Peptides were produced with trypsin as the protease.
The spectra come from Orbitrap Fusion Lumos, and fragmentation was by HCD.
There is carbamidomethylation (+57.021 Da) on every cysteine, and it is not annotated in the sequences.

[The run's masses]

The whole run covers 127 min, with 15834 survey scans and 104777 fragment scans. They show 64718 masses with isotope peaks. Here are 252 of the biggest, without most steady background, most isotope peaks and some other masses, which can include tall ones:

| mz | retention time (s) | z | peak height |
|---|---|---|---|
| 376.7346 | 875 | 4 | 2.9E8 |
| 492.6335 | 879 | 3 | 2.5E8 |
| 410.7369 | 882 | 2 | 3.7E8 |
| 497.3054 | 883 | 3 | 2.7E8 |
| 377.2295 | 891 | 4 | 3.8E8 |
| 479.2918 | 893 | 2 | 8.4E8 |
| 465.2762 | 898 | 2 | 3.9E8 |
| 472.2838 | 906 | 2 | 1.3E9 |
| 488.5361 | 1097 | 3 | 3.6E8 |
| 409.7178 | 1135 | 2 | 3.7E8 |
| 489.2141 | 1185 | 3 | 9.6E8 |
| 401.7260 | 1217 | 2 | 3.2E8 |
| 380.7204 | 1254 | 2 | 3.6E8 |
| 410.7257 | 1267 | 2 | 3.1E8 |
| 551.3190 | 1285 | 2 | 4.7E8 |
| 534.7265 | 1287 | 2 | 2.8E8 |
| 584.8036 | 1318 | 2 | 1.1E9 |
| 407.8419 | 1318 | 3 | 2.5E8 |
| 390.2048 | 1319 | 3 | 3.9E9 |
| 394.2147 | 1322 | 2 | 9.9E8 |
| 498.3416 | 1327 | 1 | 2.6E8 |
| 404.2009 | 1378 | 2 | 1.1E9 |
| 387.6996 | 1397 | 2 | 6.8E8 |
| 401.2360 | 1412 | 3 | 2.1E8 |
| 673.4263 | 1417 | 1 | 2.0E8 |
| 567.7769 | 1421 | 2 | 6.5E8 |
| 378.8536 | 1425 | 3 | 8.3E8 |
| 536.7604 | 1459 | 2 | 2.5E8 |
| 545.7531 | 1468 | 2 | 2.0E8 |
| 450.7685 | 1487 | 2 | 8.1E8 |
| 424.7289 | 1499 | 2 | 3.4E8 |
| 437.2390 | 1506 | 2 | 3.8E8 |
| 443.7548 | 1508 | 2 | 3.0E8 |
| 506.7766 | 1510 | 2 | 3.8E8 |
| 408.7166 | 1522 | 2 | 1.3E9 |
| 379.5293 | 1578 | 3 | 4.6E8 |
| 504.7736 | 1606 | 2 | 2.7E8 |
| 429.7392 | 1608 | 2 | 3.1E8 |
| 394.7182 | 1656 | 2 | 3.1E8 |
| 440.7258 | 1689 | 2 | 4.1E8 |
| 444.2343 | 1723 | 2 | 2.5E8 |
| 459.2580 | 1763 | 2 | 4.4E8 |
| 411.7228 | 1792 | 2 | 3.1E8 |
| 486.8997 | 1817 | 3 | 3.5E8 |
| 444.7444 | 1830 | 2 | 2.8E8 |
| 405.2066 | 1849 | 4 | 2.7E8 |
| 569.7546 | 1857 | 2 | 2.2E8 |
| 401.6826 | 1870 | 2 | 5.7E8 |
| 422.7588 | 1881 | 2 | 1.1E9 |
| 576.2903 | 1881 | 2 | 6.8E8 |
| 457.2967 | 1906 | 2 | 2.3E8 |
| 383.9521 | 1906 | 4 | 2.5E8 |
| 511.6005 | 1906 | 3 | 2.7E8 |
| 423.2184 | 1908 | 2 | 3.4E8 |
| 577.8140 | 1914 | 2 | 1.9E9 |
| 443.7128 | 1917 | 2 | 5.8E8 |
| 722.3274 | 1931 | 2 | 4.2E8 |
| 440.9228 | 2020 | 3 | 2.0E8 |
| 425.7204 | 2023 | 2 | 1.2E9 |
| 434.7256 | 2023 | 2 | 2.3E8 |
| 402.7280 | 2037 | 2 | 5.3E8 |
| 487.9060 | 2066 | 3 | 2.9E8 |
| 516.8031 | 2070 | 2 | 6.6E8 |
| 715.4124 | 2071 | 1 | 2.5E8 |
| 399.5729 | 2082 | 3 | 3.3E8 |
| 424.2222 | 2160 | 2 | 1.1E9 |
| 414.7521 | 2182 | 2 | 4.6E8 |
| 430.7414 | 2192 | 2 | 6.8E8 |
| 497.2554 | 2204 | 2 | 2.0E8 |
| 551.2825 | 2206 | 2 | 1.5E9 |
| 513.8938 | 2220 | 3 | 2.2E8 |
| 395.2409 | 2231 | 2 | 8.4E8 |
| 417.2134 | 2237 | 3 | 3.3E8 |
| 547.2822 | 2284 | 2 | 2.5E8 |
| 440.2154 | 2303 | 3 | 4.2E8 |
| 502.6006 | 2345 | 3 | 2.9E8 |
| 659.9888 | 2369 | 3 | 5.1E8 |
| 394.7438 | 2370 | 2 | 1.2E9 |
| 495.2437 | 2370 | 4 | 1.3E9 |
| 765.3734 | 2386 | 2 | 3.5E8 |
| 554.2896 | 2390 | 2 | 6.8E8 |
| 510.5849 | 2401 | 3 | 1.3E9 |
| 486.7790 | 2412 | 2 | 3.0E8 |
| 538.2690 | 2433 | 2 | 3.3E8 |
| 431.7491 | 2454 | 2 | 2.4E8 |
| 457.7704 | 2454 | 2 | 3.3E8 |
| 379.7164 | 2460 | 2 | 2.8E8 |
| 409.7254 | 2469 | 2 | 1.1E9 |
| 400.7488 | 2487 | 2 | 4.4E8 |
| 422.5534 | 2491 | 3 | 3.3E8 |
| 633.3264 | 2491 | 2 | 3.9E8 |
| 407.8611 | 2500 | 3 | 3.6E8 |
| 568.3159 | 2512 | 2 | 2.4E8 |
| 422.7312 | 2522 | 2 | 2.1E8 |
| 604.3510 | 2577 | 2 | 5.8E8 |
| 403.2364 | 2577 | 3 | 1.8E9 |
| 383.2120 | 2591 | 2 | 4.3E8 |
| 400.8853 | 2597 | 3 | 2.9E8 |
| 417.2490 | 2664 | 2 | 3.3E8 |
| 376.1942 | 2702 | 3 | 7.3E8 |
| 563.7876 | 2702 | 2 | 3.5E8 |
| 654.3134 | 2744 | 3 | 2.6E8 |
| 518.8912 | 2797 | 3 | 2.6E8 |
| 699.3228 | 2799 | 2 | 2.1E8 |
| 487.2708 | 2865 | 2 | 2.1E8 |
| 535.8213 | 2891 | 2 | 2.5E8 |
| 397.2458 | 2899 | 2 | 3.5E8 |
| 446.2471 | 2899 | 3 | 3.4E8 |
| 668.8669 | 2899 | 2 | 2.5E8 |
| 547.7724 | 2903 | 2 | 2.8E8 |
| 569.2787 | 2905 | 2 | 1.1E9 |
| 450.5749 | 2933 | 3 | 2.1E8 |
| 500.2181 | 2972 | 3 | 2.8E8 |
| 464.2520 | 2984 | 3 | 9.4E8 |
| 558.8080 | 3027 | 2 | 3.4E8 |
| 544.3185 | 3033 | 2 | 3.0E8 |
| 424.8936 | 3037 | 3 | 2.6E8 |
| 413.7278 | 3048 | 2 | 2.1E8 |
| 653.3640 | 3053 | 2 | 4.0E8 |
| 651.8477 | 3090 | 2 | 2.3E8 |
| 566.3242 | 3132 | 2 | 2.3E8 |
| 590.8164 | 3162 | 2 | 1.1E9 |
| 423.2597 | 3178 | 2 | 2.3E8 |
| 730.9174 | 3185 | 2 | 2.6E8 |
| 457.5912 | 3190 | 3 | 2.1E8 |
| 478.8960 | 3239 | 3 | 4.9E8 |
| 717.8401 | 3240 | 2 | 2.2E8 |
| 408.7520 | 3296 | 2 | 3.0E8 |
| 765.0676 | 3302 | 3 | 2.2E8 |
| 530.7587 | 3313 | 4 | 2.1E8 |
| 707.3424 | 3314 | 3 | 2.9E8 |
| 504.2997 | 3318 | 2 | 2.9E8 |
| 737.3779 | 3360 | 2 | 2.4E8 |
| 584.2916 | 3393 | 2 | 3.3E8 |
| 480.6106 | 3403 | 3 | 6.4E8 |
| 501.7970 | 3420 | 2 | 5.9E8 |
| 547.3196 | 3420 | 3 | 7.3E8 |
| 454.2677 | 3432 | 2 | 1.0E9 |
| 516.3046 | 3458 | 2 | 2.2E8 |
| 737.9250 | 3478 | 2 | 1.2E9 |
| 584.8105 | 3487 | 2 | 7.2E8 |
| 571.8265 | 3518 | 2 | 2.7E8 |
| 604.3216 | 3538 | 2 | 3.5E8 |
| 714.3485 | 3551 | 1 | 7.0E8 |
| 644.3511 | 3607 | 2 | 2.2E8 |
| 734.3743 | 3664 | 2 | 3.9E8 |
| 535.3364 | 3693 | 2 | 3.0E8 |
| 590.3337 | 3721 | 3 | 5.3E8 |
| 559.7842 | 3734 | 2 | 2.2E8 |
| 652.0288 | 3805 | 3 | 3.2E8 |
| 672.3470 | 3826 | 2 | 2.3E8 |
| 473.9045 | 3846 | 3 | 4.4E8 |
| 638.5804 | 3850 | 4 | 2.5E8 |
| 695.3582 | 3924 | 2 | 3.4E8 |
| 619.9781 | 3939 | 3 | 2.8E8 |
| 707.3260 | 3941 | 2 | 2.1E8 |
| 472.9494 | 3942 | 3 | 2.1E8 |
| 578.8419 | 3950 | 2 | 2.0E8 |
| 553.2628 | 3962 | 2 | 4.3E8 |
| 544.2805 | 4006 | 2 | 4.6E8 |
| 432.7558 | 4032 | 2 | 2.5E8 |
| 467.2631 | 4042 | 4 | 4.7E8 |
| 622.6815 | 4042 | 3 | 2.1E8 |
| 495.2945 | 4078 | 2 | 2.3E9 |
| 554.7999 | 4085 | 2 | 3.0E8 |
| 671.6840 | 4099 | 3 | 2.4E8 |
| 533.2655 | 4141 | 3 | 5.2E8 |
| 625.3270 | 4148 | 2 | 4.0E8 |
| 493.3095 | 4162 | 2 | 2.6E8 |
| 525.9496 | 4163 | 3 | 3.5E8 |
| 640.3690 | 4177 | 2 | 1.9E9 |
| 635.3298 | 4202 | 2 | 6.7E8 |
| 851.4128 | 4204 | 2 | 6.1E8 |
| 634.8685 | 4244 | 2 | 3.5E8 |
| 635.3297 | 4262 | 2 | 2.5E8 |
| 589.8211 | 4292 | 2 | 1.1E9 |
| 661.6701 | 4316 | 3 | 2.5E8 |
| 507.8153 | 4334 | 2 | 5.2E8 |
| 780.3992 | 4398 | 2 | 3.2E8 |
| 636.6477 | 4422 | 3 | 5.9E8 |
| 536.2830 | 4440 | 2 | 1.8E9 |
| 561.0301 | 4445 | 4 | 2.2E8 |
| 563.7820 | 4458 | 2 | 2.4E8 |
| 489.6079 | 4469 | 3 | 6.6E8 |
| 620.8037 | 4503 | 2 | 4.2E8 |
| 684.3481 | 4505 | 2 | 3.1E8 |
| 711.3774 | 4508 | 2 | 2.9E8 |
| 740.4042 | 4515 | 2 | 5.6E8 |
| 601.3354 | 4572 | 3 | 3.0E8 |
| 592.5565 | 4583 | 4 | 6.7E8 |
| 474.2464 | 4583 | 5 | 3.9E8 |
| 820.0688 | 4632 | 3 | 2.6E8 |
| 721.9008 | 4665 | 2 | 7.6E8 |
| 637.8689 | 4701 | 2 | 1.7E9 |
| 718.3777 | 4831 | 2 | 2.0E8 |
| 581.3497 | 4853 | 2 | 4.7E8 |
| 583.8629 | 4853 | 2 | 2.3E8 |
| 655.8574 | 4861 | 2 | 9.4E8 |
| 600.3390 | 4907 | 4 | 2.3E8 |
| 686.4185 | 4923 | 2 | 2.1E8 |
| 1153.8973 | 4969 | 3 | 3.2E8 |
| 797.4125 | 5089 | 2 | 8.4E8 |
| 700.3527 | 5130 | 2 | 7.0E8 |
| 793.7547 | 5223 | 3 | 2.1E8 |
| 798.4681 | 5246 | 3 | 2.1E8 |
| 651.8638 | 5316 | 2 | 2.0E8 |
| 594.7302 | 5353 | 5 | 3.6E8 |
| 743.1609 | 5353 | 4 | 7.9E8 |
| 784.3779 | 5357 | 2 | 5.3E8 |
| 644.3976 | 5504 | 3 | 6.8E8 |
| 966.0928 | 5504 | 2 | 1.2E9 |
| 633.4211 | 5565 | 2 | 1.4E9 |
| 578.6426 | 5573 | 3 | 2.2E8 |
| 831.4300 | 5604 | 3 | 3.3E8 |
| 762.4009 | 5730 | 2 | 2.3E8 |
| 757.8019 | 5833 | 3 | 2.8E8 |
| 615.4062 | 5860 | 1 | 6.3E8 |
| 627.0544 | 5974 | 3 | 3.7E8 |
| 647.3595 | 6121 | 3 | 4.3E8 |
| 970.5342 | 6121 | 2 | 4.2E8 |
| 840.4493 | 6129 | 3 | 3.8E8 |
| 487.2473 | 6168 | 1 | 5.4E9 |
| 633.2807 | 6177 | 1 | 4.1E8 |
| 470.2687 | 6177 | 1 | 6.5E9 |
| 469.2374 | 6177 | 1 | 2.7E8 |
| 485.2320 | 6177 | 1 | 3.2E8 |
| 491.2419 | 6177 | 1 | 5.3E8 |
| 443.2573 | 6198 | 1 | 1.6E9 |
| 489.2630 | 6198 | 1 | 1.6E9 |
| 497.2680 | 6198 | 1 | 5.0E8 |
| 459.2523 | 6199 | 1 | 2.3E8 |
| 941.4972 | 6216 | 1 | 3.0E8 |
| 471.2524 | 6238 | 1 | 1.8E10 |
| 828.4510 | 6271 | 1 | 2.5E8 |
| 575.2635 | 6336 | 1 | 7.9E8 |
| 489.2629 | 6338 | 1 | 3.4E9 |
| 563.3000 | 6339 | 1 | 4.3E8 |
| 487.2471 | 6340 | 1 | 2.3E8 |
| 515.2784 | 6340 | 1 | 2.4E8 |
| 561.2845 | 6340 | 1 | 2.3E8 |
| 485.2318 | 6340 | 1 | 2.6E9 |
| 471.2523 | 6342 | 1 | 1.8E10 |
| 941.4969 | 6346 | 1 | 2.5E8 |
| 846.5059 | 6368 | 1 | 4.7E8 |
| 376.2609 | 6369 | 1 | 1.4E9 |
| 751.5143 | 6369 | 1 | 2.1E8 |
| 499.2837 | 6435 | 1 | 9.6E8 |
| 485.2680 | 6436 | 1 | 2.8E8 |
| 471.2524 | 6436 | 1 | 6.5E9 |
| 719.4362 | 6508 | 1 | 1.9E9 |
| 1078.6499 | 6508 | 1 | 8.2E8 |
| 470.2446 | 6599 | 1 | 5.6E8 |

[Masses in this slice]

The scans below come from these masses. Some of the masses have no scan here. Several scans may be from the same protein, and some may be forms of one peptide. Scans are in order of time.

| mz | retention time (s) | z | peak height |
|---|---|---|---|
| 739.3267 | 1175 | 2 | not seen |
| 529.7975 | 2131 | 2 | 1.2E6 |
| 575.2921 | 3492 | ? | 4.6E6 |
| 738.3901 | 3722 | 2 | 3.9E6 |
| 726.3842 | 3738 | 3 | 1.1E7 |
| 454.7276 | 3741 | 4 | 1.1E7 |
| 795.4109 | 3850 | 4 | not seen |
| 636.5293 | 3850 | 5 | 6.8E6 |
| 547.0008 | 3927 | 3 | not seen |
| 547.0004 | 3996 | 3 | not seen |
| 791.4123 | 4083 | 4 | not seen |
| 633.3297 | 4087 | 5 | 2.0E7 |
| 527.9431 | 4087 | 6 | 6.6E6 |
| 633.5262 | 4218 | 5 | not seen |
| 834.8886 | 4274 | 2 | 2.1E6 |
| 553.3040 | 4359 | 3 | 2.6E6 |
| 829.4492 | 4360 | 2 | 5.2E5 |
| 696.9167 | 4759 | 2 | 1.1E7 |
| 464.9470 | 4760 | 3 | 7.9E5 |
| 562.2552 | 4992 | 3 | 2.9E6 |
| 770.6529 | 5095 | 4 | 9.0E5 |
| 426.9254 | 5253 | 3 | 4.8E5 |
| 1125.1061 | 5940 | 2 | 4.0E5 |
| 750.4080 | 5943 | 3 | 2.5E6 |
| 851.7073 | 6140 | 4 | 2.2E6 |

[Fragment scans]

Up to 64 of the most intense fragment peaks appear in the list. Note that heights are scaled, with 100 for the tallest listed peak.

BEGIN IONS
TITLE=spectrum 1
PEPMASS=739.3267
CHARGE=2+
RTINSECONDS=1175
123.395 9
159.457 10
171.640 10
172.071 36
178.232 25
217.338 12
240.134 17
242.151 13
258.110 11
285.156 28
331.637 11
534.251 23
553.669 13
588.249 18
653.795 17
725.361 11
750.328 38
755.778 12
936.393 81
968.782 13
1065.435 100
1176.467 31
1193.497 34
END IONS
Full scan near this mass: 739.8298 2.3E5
Fragment matches:
y5+: 534.251
y7+: 750.328
y9+: 936.393
y10+: 1065.435
y11+: 1193.497
y12++: 653.795
b2+: 172.071
b3+: 285.156
y11-NH3+: 1176.467
y11-H2O++: 588.249
int LQ: 242.151
int QE: 258.110
Sequence: GNLQEGESEGDSQK
Probability correct: 90%

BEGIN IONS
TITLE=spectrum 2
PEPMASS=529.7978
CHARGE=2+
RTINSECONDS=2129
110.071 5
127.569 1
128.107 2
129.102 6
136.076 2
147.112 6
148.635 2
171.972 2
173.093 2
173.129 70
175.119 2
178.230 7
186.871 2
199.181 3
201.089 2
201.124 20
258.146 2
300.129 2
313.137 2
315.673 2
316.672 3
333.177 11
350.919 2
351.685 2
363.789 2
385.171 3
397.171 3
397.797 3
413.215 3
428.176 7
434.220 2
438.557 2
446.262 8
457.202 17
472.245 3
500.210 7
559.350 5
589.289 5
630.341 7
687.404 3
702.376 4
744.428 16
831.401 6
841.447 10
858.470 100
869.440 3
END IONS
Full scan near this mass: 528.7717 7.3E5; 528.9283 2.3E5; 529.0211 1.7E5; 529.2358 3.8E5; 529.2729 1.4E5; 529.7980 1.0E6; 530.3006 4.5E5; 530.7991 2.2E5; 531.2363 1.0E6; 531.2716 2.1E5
Fragment matches:
y1+: 147.112
y3+: 333.177
y4+: 446.262
y5+: 559.350
y6+: 687.404
y7+: 744.428
y8+: 858.470
b2+: 201.124
y1-H2O+: 129.102
y2-H2O+: 258.146
y8-NH3+: 841.447
a2+: 173.129
int NGQ: 300.129
int NGQI: 413.215
Sequence: TVNGQIIGEK
Probability correct: 99%

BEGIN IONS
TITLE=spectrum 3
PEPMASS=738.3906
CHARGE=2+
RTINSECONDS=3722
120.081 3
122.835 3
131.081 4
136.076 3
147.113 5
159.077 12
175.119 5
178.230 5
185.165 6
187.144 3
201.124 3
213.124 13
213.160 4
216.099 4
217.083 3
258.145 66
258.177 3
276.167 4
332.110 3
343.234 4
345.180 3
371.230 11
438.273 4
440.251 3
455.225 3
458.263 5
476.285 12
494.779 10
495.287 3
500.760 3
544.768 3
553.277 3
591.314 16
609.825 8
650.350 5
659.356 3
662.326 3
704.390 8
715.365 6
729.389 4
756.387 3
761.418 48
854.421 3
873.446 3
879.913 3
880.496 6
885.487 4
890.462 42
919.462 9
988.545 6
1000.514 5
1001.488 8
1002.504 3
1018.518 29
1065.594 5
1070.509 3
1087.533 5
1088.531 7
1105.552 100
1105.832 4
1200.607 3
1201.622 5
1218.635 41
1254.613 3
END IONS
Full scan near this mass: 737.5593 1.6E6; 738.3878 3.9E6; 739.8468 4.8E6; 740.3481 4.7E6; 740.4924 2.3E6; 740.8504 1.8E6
Fragment matches:
y1+: 175.119
y2+: 276.167
y4+: 476.285
y5+: 591.314
y6+: 704.390
y7+: 761.418
y8+: 890.462
y9+: 1018.518
y10+: 1105.552
y10++: 553.277
y11+: 1218.635
y11++: 609.825
y12++: 659.356
b2+: 159.077
b3+: 258.145
b4+: 371.230
b5+: 458.263
b7+: 715.365
b11+: 1087.533
b12+: 1200.607
y9-NH3+: 1001.488
y9-H2O++: 500.760
y10-NH3+: 1088.531
y10-NH3++: 544.768
y11-NH3+: 1201.622
y12-H2O++: 650.350
b5-H2O+: 440.251
b11-NH3+: 1070.509
a2+: 131.081
a4+: 343.234
p-H2O++: 729.389
int VL-CO: 185.165
int LS: 201.124
int VL: 213.160
int SQ: 216.099
Sequence: SAVLSQEGIDSLTR
Probability correct: 99%

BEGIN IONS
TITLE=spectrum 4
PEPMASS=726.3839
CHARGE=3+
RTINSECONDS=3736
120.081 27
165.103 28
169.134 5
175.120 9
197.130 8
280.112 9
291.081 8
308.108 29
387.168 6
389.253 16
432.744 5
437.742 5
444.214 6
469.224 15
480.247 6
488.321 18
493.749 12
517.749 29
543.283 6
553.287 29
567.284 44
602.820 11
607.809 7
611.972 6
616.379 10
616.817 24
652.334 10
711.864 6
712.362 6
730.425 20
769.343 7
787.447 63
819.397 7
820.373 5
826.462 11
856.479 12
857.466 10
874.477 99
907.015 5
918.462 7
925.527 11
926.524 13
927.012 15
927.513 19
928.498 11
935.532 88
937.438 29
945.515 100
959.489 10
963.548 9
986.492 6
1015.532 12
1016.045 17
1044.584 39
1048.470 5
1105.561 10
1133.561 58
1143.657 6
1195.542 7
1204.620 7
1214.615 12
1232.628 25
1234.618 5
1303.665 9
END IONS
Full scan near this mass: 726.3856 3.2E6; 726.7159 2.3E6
Fragment matches:
y1+: 175.120
y3+: 389.253
y4+: 488.321
y5+: 616.379
y6+: 730.425
y7+: 787.447
y8+: 874.477
y8++: 437.742
y9+: 945.515
y10+: 1044.584
y11+: 1143.657
y16++: 856.479
y17++: 907.015
y19++: 1015.532
b2+: 308.108
b6+: 769.343
b8+: 937.438
b8++: 469.224
b9++: 517.749
b10+: 1133.561
b10++: 567.284
b11+: 1232.628
b11++: 616.817
b12+: 1303.665
b12++: 652.334
y18-H2O++: 926.524
y18-NH3++: 927.012
b11-H2O+: 1214.615
b11-H2O++: 607.809
a2+: 280.112
a10+: 1105.561
int PV-CO: 169.134
int PV: 197.130
imm(F): 120.081
y18-NH3++ isotope: 927.513
Sequence: FCGTFRPAPVVASGNQVTLR
Probability correct: 99%

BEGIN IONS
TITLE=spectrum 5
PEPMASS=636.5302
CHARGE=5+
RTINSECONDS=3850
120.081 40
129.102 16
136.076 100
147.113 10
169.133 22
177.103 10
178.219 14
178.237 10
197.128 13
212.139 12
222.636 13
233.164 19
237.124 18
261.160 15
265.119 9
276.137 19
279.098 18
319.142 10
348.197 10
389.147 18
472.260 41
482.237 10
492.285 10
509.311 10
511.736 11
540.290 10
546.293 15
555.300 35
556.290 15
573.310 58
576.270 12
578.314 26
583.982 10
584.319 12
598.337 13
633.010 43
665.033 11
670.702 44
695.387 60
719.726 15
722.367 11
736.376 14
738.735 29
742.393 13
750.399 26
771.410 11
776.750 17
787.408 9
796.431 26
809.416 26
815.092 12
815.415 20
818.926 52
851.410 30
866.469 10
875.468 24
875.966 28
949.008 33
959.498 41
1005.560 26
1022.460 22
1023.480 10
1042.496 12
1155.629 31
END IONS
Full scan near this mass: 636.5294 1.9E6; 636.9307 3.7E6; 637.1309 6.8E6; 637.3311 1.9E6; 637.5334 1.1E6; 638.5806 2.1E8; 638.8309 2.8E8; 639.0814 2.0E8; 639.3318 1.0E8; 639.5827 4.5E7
Fragment matches:
y1+: 147.113
y5+: 598.337
y6+: 695.387
y6++: 348.197
y7+: 796.431
y8+: 959.498
y10+: 1155.629
y10++: 578.314
y13++: 750.399
y14++: 818.926
y14+++: 546.293
y15++: 875.468
y15+++: 583.982
y16++: 949.008
y16+++: 633.010
y17++: 1005.560
y17+++: 670.702
y18+++: 719.726
y19+++: 738.735
y20+++: 776.750
y21+++: 815.092
b2+: 276.137
b4+: 472.260
b5+: 573.310
b6+: 736.376
b7+: 851.410
b9+: 1022.460
b9++: 511.736
y1-H2O+: 129.102
y15-H2O++: 866.469
b2-CH4SO+: 212.139
b5-CH4SO+: 509.311
b5-H2O+: 555.300
b5-NH3+: 556.290
b7-CH4SO+: 787.408
b10-H2O++: 576.270
int PV-CO: 169.133
int PV: 197.128
int FL-CO: 233.164
int TY-CO: 237.124
int FL: 261.160
int TY: 265.119
int YD: 279.098
int NGF: 319.142
int HTDK: 482.237
imm(F): 120.081
imm(Y): 136.076
y15+++ isotope: 584.319
y15++ isotope: 875.966
Sequence: KM(+15.99)PVTYDNGFLFIHTDKPVYTPHQSVK
Probability correct: 99%

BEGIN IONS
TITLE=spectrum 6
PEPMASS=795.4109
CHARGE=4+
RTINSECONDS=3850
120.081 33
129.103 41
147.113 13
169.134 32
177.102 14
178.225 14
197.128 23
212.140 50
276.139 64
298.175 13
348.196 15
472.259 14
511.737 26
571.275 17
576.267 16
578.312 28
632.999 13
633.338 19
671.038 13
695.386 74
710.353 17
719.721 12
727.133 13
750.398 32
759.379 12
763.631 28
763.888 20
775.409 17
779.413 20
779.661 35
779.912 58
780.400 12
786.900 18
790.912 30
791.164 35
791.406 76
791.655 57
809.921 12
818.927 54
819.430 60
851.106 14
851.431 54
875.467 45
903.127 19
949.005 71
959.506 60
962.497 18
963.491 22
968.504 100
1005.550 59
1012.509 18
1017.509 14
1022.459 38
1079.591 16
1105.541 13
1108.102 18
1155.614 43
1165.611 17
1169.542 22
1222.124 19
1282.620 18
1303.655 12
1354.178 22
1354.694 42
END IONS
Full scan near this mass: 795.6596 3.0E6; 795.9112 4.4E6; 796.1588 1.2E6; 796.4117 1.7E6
The same neutral mass as scan 5, at another charge and at about the same time. Shared peaks include scan 5's y10++, y13++, y14++, y15++, y16++, y16+++, y17++ and y18+++.
Fragment matches:
y1+: 147.113
y6+: 695.386
y6++: 348.196
y8+: 959.506
y10+: 1155.614
y10++: 578.312
y13++: 750.398
y14++: 818.927
y15++: 875.467
y16++: 949.005
y16+++: 632.999
y17++: 1005.550
y18+++: 719.721
y21++: 1222.124
y22++: 1303.655
y23++: 1354.178
y23+++: 903.127
y25+++: 968.504
y26+++: 1017.509
b2+: 276.139
b4+: 472.259
b9+: 1022.459
b9++: 511.737
b10+: 1169.542
b11+: 1282.620
b17++: 1012.509
y1-H2O+: 129.103
y7-NH3+: 779.413
y14-H2O++: 809.921
b2-CH4SO+: 212.140
b10-H2O++: 576.267
p-H2O++++: 790.912
int PV-CO: 169.134
int PV: 197.128
int PVT: 298.175
imm(F): 120.081
y16+++ isotope: 633.338
p-H2O++++ isotope: 791.164
y14++ isotope: 819.430
Sequence: KM(+15.99)PVTYDNGFLFIHTDKPVYTPHQSVK
Probability correct: 99%

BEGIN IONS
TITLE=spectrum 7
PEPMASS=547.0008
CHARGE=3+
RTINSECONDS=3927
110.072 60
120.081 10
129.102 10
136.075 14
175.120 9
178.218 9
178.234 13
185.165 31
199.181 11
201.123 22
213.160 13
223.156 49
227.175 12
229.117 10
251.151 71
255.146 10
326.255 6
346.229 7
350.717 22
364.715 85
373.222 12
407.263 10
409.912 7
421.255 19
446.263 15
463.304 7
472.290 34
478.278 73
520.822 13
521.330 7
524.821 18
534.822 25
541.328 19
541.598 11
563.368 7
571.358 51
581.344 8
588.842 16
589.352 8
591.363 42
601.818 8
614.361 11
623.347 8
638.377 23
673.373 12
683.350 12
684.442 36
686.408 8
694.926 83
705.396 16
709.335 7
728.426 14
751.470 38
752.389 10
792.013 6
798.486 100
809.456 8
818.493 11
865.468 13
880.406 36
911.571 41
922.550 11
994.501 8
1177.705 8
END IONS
Fragment matches:
y1+: 175.120
y3+: 373.222
y4+: 472.290
y5+: 571.358
y6+: 684.442
y7+: 798.486
y8+: 911.571
y9++: 524.821
y11++: 588.842
y12++: 638.377
y13++: 694.926
y14++: 751.470
b2+: 251.151
b4+: 463.304
b6+: 591.363
b7+: 728.426
b7++: 364.715
b8++: 421.255
b9++: 478.278
b10++: 534.822
y2-NH3+: 255.146
y13-NH3++: 686.408
b3-H2O+: 346.229
a2+: 223.156
a6+: 563.368
p-NH3+++: 541.328
int LV-CO: 185.165
int LL-CO: 199.181
int VT: 201.123
int LV: 213.160
int LL: 227.175
imm(H): 110.072
Sequence: HLLVGAHLNIVVTPR
Probability correct: 99%

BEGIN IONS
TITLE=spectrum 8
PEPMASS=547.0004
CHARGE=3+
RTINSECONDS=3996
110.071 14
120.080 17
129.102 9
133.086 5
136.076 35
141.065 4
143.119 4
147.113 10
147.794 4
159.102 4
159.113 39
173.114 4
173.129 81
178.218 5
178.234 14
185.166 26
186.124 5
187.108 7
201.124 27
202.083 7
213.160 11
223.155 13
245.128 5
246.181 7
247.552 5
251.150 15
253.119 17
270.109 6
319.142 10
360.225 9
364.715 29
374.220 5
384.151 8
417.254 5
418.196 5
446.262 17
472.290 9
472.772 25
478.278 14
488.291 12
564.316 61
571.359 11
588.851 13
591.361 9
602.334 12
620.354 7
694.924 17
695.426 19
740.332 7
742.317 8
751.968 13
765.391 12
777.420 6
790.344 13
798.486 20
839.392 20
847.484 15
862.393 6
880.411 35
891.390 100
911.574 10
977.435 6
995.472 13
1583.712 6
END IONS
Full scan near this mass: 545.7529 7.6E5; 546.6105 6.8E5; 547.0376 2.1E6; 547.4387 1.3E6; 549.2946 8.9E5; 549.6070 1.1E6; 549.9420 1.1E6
Same precursor as scan 7. Shared peaks include that scan's b7++, b9++, y4+, y5+, y7+, y8+, y11++ and y13++.
Fragment matches:
y4+: 472.290
y5+: 571.359
y7+: 798.486
y8+: 911.574
y11++: 588.851
y13++: 694.924
b2+: 251.150
b6+: 591.361
b7++: 364.715
b9++: 478.278
a2+: 223.155
imm(H): 110.071
y13++ isotope: 695.426
Sequence: HLLVGAHLNIVVTPR
Probability correct: 99%

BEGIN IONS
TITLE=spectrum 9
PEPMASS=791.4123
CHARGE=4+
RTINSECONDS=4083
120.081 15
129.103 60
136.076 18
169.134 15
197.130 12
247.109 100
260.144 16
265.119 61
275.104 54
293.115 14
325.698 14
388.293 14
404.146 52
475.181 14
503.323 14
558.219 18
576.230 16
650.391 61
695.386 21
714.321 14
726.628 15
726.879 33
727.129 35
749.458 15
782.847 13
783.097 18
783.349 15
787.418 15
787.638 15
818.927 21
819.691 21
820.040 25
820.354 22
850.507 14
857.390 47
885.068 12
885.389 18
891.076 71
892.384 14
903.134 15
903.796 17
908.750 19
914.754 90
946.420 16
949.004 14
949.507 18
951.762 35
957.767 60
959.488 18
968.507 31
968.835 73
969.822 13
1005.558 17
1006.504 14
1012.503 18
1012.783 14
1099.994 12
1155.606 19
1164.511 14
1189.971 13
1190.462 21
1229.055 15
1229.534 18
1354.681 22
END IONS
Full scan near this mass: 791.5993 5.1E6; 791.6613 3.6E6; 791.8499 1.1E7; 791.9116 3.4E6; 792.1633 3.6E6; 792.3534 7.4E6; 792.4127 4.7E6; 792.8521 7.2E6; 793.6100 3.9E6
Against scan 6, this peptide measures about 15.99 Da lighter. Recurring here: scan 6's y6+, y8+, y10+, y14++, y16++, y17++, y23+++ and y25+++. Moved by the same mass: scan 6's b2+ to 260.144.
Fragment matches:
y6+: 695.386
y8+: 959.488
y10+: 1155.606
y14++: 818.927
y16++: 949.004
y17++: 1005.558
y23+++: 903.134
y25+++: 968.507
y25++++: 726.628
b2+: 260.144
y1-H2O+: 129.103
imm(F): 120.081
imm(Y): 136.076
y25++++ isotope: 726.879
y25++++ 2nd isotope: 727.129
y16++ isotope: 949.507
y25+++ isotope: 968.835
Sequence: KMPVTYDNGFLFIHTDKPVYTPHQSVK
Probability correct: 90%

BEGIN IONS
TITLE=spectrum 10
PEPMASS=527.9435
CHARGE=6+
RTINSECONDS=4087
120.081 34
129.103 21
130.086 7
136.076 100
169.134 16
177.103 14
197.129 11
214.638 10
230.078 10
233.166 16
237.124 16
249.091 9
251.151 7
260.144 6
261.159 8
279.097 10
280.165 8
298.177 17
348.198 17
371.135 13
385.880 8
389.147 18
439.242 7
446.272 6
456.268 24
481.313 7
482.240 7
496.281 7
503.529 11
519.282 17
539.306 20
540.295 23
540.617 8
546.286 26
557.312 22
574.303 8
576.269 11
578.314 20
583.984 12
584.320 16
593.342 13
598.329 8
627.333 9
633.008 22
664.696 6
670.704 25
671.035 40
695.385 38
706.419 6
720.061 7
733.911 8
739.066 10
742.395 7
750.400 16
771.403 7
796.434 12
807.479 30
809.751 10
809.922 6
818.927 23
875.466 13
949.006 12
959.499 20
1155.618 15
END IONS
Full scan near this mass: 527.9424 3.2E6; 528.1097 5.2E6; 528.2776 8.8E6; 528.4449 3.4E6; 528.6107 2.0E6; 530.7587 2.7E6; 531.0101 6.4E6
The same neutral mass as scan 9, in a different charge state and at about the same time. The peaks in common include scan 9's b2+, y6+, y8+, y10+, y14++ and y16++.
Fragment matches:
y5+: 598.329
y6+: 695.385
y6++: 348.198
y7+: 796.434
y8+: 959.499
y10+: 1155.618
y10++: 578.314
y10+++: 385.880
y13++: 750.400
y14++: 818.927
y14+++: 546.286
y15++: 875.466
y15+++: 583.984
y16++: 949.006
y16+++: 633.008
y17+++: 670.704
b2+: 260.144
b4+: 456.268
b5+: 557.312
y1-H2O+: 129.103
y1-NH3+: 130.086
y14-H2O++: 809.922
b4-NH3+: 439.242
b5-H2O+: 539.306
b5-NH3+: 540.295
int PV-CO: 169.134
int PV: 197.129
int DN: 230.078
int FL-CO: 233.166
int IH: 251.151
int FL: 261.159
int YD: 279.097
int PVT-H2O: 280.165
int PVT: 298.177
int HTDK: 482.240
int PVTYD: 576.269
imm(F): 120.081
imm(Y): 136.076
y15+++ isotope: 584.320
y17+++ isotope: 671.035
Sequence: KMPVTYDNGFLFIHTDKPVYTPHQSVK
Probability correct: 99%

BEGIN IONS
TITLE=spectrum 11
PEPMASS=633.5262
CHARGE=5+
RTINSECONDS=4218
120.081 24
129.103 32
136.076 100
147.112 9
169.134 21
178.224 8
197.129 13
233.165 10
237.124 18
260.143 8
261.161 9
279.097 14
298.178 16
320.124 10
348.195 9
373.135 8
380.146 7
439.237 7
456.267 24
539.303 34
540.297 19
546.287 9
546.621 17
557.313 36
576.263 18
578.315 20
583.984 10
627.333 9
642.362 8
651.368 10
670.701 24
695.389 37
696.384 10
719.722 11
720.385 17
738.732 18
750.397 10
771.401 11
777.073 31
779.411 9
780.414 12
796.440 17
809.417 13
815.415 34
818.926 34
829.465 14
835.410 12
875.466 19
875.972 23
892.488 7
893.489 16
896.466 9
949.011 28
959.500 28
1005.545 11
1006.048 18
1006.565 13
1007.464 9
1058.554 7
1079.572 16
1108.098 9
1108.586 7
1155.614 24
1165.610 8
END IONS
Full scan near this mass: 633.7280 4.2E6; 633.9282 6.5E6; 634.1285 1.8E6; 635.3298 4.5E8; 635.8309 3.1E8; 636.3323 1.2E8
Compared with scan 9, the neutral mass is about 0.97 Da heavier. Shared peaks include scan 9's b2+, y6+, y8+, y10+, y14++, y16++ and y17++.
Fragment matches:
y1+: 147.112
y6+: 695.389
y6++: 348.195
y7+: 796.440
y8+: 959.500
y9+: 1058.554
y10+: 1155.614
y10++: 578.315
y11++: 642.362
y13++: 750.397
y14++: 818.926
y14+++: 546.287
y15++: 875.466
y15+++: 583.984
y16++: 949.011
y17++: 1005.545
y17+++: 670.701
y18+++: 719.722
y19+++: 738.732
y20+++: 777.073
y21+++: 815.415
b2+: 260.143
b4+: 456.267
b5+: 557.313
b6+: 720.385
b7+: 835.410
b9+: 1007.464
y1-H2O+: 129.103
y7-NH3+: 779.411
b4-NH3+: 439.237
b5-H2O+: 539.303
int PV-CO: 169.134
int PV: 197.129
int FL-CO: 233.165
int FL: 261.161
int YD: 279.097
int PVT: 298.178
int N(+0.98)GF: 320.124
int TYD: 380.146
imm(F): 120.081
imm(Y): 136.076
y14+++ isotope: 546.621
y15++ isotope: 875.972
y17++ isotope: 1006.048
Sequence: KMPVTYDN(+0.98)GFLFIHTDKPVYTPHQSVK
Probability correct: 85%
Alternative assignments: something unlisted (confidence 15%)

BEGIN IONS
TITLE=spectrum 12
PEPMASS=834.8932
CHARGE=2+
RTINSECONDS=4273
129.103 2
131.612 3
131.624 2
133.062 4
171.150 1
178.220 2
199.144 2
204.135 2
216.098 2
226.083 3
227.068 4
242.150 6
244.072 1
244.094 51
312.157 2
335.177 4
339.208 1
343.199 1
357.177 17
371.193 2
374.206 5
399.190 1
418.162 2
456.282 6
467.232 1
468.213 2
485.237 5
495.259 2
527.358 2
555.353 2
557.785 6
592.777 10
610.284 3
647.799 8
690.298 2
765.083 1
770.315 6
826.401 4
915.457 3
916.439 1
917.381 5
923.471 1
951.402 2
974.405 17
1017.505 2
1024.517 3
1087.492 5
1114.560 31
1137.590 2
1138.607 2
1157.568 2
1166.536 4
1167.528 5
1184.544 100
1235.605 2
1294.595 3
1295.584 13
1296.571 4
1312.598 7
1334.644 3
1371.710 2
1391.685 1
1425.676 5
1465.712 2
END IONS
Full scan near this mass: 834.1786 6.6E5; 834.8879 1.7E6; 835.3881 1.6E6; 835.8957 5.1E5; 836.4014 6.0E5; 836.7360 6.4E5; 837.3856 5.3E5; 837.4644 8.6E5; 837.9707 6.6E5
Fragment matches:
y4+: 495.259
y5+: 610.284
y6+: 770.315
y7+: 917.381
y8+: 974.405
y9+: 1087.492
y10+: 1184.544
y10++: 592.777
y11+: 1312.598
y12+: 1425.676
b2+: 244.094
b3+: 357.177
b4+: 485.237
y1-H2O+: 129.103
y10-H2O+: 1166.536
y10-NH3+: 1167.528
y11-H2O+: 1294.595
y11-NH3+: 1295.584
y11-H2O++: 647.799
b2-H2O+: 226.083
b2-NH3+: 227.068
b4-H2O+: 467.232
b4-NH3+: 468.213
a2+: 216.098
int QI: 242.150
Sequence: DQIQPLGFCDFNSK
Probability correct: 99%

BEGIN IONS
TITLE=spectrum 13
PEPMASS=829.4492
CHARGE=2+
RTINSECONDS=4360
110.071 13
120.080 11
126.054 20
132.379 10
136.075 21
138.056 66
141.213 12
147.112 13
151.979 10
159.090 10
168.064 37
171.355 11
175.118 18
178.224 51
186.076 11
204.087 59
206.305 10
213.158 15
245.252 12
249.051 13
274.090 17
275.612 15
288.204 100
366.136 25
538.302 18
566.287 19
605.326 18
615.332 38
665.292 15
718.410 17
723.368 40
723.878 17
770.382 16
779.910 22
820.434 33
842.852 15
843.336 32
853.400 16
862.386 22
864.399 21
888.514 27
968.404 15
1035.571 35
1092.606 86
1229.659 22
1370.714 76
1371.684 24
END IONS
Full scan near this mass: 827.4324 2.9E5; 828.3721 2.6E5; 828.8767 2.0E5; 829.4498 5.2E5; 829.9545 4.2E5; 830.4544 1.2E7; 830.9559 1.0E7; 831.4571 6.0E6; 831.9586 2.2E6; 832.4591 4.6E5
Fragment matches:
y1+: 175.118
y2+: 288.204
y5+: 605.326
y6+: 718.410
y8+: 888.514
y9+: 1035.571
y10+: 1092.606
y11+: 1229.659
y11++: 615.332
y13++: 723.368
y14++: 779.910
b2+: 213.158
b5+: 566.287
b7+: 770.382
b13+: 1370.714
y10-NH3++: 538.302
p-H2O++: 820.434
imm(H): 110.071
imm(F): 120.080
Sequence: VLSEHGFGLITTDIR
Probability correct: 99%

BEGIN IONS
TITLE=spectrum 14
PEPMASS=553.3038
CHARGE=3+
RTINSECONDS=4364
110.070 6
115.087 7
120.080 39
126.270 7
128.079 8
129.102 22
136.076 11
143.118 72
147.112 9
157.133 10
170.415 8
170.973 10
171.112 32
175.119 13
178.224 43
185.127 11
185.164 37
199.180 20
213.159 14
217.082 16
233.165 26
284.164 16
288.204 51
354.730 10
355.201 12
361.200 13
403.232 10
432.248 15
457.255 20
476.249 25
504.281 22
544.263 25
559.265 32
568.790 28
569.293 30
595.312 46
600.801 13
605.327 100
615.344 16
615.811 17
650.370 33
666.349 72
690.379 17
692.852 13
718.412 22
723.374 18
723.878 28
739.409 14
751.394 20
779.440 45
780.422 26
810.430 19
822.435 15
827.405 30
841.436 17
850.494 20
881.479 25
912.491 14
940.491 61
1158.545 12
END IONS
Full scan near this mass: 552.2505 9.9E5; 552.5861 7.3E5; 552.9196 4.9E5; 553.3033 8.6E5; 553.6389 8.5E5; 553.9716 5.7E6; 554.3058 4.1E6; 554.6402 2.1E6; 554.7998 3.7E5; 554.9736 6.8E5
Same neutral mass as scan 13, in a different charge state and at about the same time. Recurring here: scan 13's b2+, y1+, y2+, y5+, y6+ and y13++.
Fragment matches:
y1+: 175.119
y2+: 288.204
y3+: 403.232
y4+: 504.281
y5+: 605.327
y6+: 718.412
y13++: 723.374
b2+: 213.159
b8+: 827.405
b9+: 940.491
a2+: 185.164
a9+: 912.491
imm(H): 110.070
imm(F): 120.080
y13++ isotope: 723.878
Sequence: VLSEHGFGLITTDIR
Probability correct: 99%

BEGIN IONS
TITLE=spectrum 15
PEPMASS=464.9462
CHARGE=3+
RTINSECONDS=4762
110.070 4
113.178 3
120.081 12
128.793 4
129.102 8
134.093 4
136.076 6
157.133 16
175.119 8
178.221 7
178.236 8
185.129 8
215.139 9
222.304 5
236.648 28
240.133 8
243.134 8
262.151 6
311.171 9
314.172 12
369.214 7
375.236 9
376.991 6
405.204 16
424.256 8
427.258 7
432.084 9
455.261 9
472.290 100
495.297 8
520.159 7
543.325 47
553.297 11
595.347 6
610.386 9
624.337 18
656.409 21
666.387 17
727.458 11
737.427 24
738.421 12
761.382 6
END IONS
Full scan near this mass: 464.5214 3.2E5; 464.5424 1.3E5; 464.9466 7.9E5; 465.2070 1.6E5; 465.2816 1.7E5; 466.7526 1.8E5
Fragment matches:
y1+: 175.119
y2+: 262.151
y3+: 375.236
y4+: 472.290
y4++: 236.648
y5+: 543.325
y6+: 656.409
b2+: 243.134
b3+: 314.172
b4+: 427.258
b6+: 595.347
b7+: 666.387
b8+: 737.427
y4-NH3+: 455.261
a2+: 215.139
int AL-CO: 157.133
int AL: 185.129
int PAA: 240.133
int PAAA: 311.171
int APLS: 369.214
int PAAAL: 424.256
int PAAALA: 495.297
Sequence: LEALPAAALAPLSR
Probability correct: 99%

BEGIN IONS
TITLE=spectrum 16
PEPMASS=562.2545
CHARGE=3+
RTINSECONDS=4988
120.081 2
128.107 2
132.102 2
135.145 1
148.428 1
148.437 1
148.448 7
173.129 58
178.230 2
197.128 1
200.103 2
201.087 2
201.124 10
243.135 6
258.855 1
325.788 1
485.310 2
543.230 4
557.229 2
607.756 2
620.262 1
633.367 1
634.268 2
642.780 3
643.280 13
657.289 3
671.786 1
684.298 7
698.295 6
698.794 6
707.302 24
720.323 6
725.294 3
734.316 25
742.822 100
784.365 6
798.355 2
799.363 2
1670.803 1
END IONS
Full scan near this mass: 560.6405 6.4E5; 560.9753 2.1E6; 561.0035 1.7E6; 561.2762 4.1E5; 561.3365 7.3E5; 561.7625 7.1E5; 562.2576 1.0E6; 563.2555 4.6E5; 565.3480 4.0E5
Fragment matches:
y7+: 799.363
b7+: 720.323
Sequence: NSYVAGQYDDTASYK via the M+3 peak
Probability correct: 60%
Alternative assignments: something unlisted (confidence 40%)

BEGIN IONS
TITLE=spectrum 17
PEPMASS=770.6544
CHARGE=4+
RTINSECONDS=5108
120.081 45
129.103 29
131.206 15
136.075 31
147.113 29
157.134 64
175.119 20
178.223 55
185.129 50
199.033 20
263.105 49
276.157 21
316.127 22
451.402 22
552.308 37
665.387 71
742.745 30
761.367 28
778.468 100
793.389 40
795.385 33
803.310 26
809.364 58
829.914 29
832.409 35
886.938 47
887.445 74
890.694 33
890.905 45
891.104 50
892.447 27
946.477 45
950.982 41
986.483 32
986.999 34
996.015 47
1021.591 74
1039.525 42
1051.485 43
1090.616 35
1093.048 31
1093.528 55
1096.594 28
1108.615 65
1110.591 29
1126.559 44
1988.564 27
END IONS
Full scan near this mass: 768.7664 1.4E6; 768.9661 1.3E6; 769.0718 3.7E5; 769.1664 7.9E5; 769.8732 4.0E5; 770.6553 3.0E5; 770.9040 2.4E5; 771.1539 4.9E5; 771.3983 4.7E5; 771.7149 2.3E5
Fragment matches:
y1+: 147.113
y2+: 276.157
y4+: 552.308
y5+: 665.387
y6+: 778.468
y9+: 1021.591
y10+: 1108.615
b2+: 185.129
b15++: 886.938
b16++: 950.982
b17++: 986.483
y1-H2O+: 129.103
y10-H2O+: 1090.616
b20-NH3++: 1093.528
a2+: 157.134
imm(F): 120.081
imm(Y): 136.075
b15++ isotope: 887.445
Sequence: ALLFTHDQFQDKNVDQASGSVLLYLEK
Probability correct: 90%

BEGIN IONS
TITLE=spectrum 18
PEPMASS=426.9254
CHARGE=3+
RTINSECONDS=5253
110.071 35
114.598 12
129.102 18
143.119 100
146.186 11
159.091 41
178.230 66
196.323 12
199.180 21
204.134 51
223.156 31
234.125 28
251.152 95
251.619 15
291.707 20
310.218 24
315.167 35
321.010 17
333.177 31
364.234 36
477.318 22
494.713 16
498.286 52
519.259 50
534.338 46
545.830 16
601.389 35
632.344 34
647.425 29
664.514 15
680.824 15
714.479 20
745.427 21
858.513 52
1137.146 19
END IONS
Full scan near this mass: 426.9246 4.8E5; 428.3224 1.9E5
Fragment matches:
y2+: 204.134
y3+: 333.177
y4+: 519.259
y5+: 632.344
y6+: 745.427
y7+: 858.513
y8++: 498.286
b5+: 534.338
b6+: 647.425
y1-H2O+: 129.102
y3-H2O+: 315.167
y4-NH3++: 251.619
y9-H2O++: 545.830
a2+: 143.119
int LH-CO: 223.156
int LH: 251.152
int LLH: 364.234
int LLHL: 477.318
imm(H): 110.071
imm(W): 159.091
Sequence: GLLHLLLWEGK
Probability correct: 99%

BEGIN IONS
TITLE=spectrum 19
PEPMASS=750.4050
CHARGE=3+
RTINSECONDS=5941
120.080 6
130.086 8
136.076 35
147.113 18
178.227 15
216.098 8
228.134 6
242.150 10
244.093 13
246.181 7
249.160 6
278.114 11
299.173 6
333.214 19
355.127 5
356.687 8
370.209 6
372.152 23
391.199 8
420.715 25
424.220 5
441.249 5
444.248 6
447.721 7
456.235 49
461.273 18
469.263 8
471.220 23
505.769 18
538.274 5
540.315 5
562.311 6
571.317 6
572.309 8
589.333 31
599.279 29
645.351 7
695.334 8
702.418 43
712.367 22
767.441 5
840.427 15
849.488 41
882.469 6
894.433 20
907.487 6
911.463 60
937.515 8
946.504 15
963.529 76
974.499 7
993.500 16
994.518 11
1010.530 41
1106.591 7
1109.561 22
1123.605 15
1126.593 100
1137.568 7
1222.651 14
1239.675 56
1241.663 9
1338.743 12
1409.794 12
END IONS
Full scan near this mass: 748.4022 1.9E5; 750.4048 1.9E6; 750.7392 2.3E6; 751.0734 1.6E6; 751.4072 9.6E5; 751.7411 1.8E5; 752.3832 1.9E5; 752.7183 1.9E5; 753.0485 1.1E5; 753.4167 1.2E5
Fragment matches:
y1+: 147.113
y2+: 246.181
y3+: 333.214
y4+: 461.273
y5+: 589.333
y6+: 702.418
y7+: 849.488
y8+: 963.529
y9+: 1126.593
y10+: 1239.675
y11+: 1338.743
y12+: 1409.794
b2+: 244.093
b3+: 372.152
b4+: 471.220
b5+: 599.279
b6+: 712.367
b7+: 840.427
b8+: 911.463
b9+: 1010.530
b10+: 1123.605
y1-NH3+: 130.086
y4-NH3+: 444.248
y5-H2O+: 571.317
y5-NH3+: 572.309
y8-NH3+: 946.504
y9-NH3+: 1109.561
y10-NH3+: 1222.651
b3-NH3+: 355.127
b6-NH3+: 695.334
b8-NH3+: 894.433
b9-NH3+: 993.500
b10-NH3+: 1106.591
a2+: 216.098
int QV: 228.134
int QI: 242.150
int YN: 278.114
int QAV: 299.173
int QIQ: 370.209
int LYN: 391.199
int QIQA: 441.249
imm(F): 120.080
imm(Y): 136.076
Sequence: NEQVQIQAVLYNFLQQSVK
Probability correct: 99%

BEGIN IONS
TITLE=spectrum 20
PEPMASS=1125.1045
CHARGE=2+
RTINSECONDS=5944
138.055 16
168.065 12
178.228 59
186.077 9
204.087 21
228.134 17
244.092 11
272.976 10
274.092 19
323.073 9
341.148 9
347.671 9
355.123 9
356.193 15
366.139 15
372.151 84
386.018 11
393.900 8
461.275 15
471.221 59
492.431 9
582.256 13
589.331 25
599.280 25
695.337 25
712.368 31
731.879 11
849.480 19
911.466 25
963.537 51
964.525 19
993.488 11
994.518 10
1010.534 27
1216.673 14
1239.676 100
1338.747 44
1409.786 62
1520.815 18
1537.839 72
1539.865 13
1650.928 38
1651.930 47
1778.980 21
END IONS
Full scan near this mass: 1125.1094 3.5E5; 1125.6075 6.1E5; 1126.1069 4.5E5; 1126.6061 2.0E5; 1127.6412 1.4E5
Same neutral mass as scan 19, at another charge and at about the same time. The peaks in common include that scan's b9+, y4+, y5+, y7+, y8+, y10+, y11+ and y12+.
Fragment matches:
y4+: 461.275
y5+: 589.331
y7+: 849.480
y8+: 963.537
y10+: 1239.676
y11+: 1338.747
y12+: 1409.786
y13+: 1537.839
y14+: 1650.928
y15+: 1778.980
b2+: 244.092
b3+: 372.151
b4+: 471.221
b5+: 599.280
b6+: 712.368
b8+: 911.466
b9+: 1010.534
y13-NH3+: 1520.815
b3-NH3+: 355.123
b5-NH3+: 582.256
b6-NH3+: 695.337
b9-NH3+: 993.488
int QV: 228.134
int QVQ: 356.193
y14+ isotope: 1651.930
Sequence: NEQVQIQAVLYNFLQQSVK
Probability correct: 99%

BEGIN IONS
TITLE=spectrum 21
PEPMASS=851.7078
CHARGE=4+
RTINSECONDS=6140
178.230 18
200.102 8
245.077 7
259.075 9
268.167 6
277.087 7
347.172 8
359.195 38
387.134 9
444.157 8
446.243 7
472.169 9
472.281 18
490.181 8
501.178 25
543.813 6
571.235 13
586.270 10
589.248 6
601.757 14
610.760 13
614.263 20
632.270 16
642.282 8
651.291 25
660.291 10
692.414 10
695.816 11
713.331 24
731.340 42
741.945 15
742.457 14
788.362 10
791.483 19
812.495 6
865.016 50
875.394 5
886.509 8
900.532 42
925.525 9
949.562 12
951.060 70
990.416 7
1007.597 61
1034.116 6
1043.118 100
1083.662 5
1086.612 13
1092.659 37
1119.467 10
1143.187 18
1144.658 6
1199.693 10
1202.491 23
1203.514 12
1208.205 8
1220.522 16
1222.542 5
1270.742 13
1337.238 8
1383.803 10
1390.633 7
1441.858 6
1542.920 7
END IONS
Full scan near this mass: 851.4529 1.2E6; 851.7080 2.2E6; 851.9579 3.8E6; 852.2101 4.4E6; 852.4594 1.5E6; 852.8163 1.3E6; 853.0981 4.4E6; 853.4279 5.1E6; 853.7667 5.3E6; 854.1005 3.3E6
Fragment matches:
y3+: 359.195
y4+: 472.281
y8+: 812.495
y9+: 949.562
y10+: 1086.612
y10++: 543.813
y11+: 1199.693
y12+: 1270.742
y13+: 1383.803
y13++: 692.414
y14++: 741.945
y15++: 791.483
y16++: 865.016
y17++: 900.532
y18++: 951.060
y19++: 1007.597
y20++: 1043.118
y21++: 1092.659
y22++: 1143.187
y26++: 1337.238
b2+: 277.087
b6+: 632.270
b7+: 731.340
b8+: 788.362
b9+: 875.394
b10+: 990.416
b11+: 1119.467
b12+: 1220.522
b14+: 1390.633
y20-H2O++: 1034.116
y21-H2O++: 1083.662
b2-H2O+: 259.075
b3-H2O+: 387.134
b4-H2O+: 444.157
b5-H2O+: 501.178
b6-H2O+: 614.263
b7-H2O+: 713.331
b12-H2O+: 1202.491
int DE: 245.077
Sequence: EM(+15.99)QGGLVGSDETVALTAFVVIALHHGLAVLPDK
Probability correct: 99%

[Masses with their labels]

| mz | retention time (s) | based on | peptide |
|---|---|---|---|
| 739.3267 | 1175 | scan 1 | GNLQEGESEGDSQK |
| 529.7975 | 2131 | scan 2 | TVNGQIIGEK |
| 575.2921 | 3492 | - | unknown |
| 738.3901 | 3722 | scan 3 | SAVLSQEGIDSLTR |
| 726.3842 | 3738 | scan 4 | FCGTFRPAPVVASGNQVTLR |
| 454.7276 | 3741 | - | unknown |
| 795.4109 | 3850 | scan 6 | KM(+15.99)PVTYDNGFLFIHTDKPVYTPHQSVK |
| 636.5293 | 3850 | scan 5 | KM(+15.99)PVTYDNGFLFIHTDKPVYTPHQSVK |
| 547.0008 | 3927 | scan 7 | HLLVGAHLNIVVTPR |
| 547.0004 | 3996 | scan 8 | HLLVGAHLNIVVTPR |
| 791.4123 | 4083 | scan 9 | KMPVTYDNGFLFIHTDKPVYTPHQSVK |
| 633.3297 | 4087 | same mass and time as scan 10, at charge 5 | KMPVTYDNGFLFIHTDKPVYTPHQSVK |
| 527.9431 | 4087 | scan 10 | KMPVTYDNGFLFIHTDKPVYTPHQSVK |
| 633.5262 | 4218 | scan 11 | KMPVTYDN(+0.98)GFLFIHTDKPVYTPHQSVK |
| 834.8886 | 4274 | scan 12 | DQIQPLGFCDFNSK |
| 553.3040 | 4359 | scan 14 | VLSEHGFGLITTDIR |
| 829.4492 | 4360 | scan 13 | VLSEHGFGLITTDIR |
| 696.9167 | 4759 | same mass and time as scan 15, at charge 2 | LEALPAAALAPLSR |
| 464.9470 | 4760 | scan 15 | LEALPAAALAPLSR |
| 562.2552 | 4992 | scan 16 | NSYVAGQYDDTASYK via the M+3 peak (uncertain) |
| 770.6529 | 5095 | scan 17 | ALLFTHDQFQDKNVDQASGSVLLYLEK |
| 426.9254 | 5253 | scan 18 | GLLHLLLWEGK |
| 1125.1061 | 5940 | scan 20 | NEQVQIQAVLYNFLQQSVK |
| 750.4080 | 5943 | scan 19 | NEQVQIQAVLYNFLQQSVK |
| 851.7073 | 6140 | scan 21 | EM(+15.99)QGGLVGSDETVALTAFVVIALHHGLAVLPDK |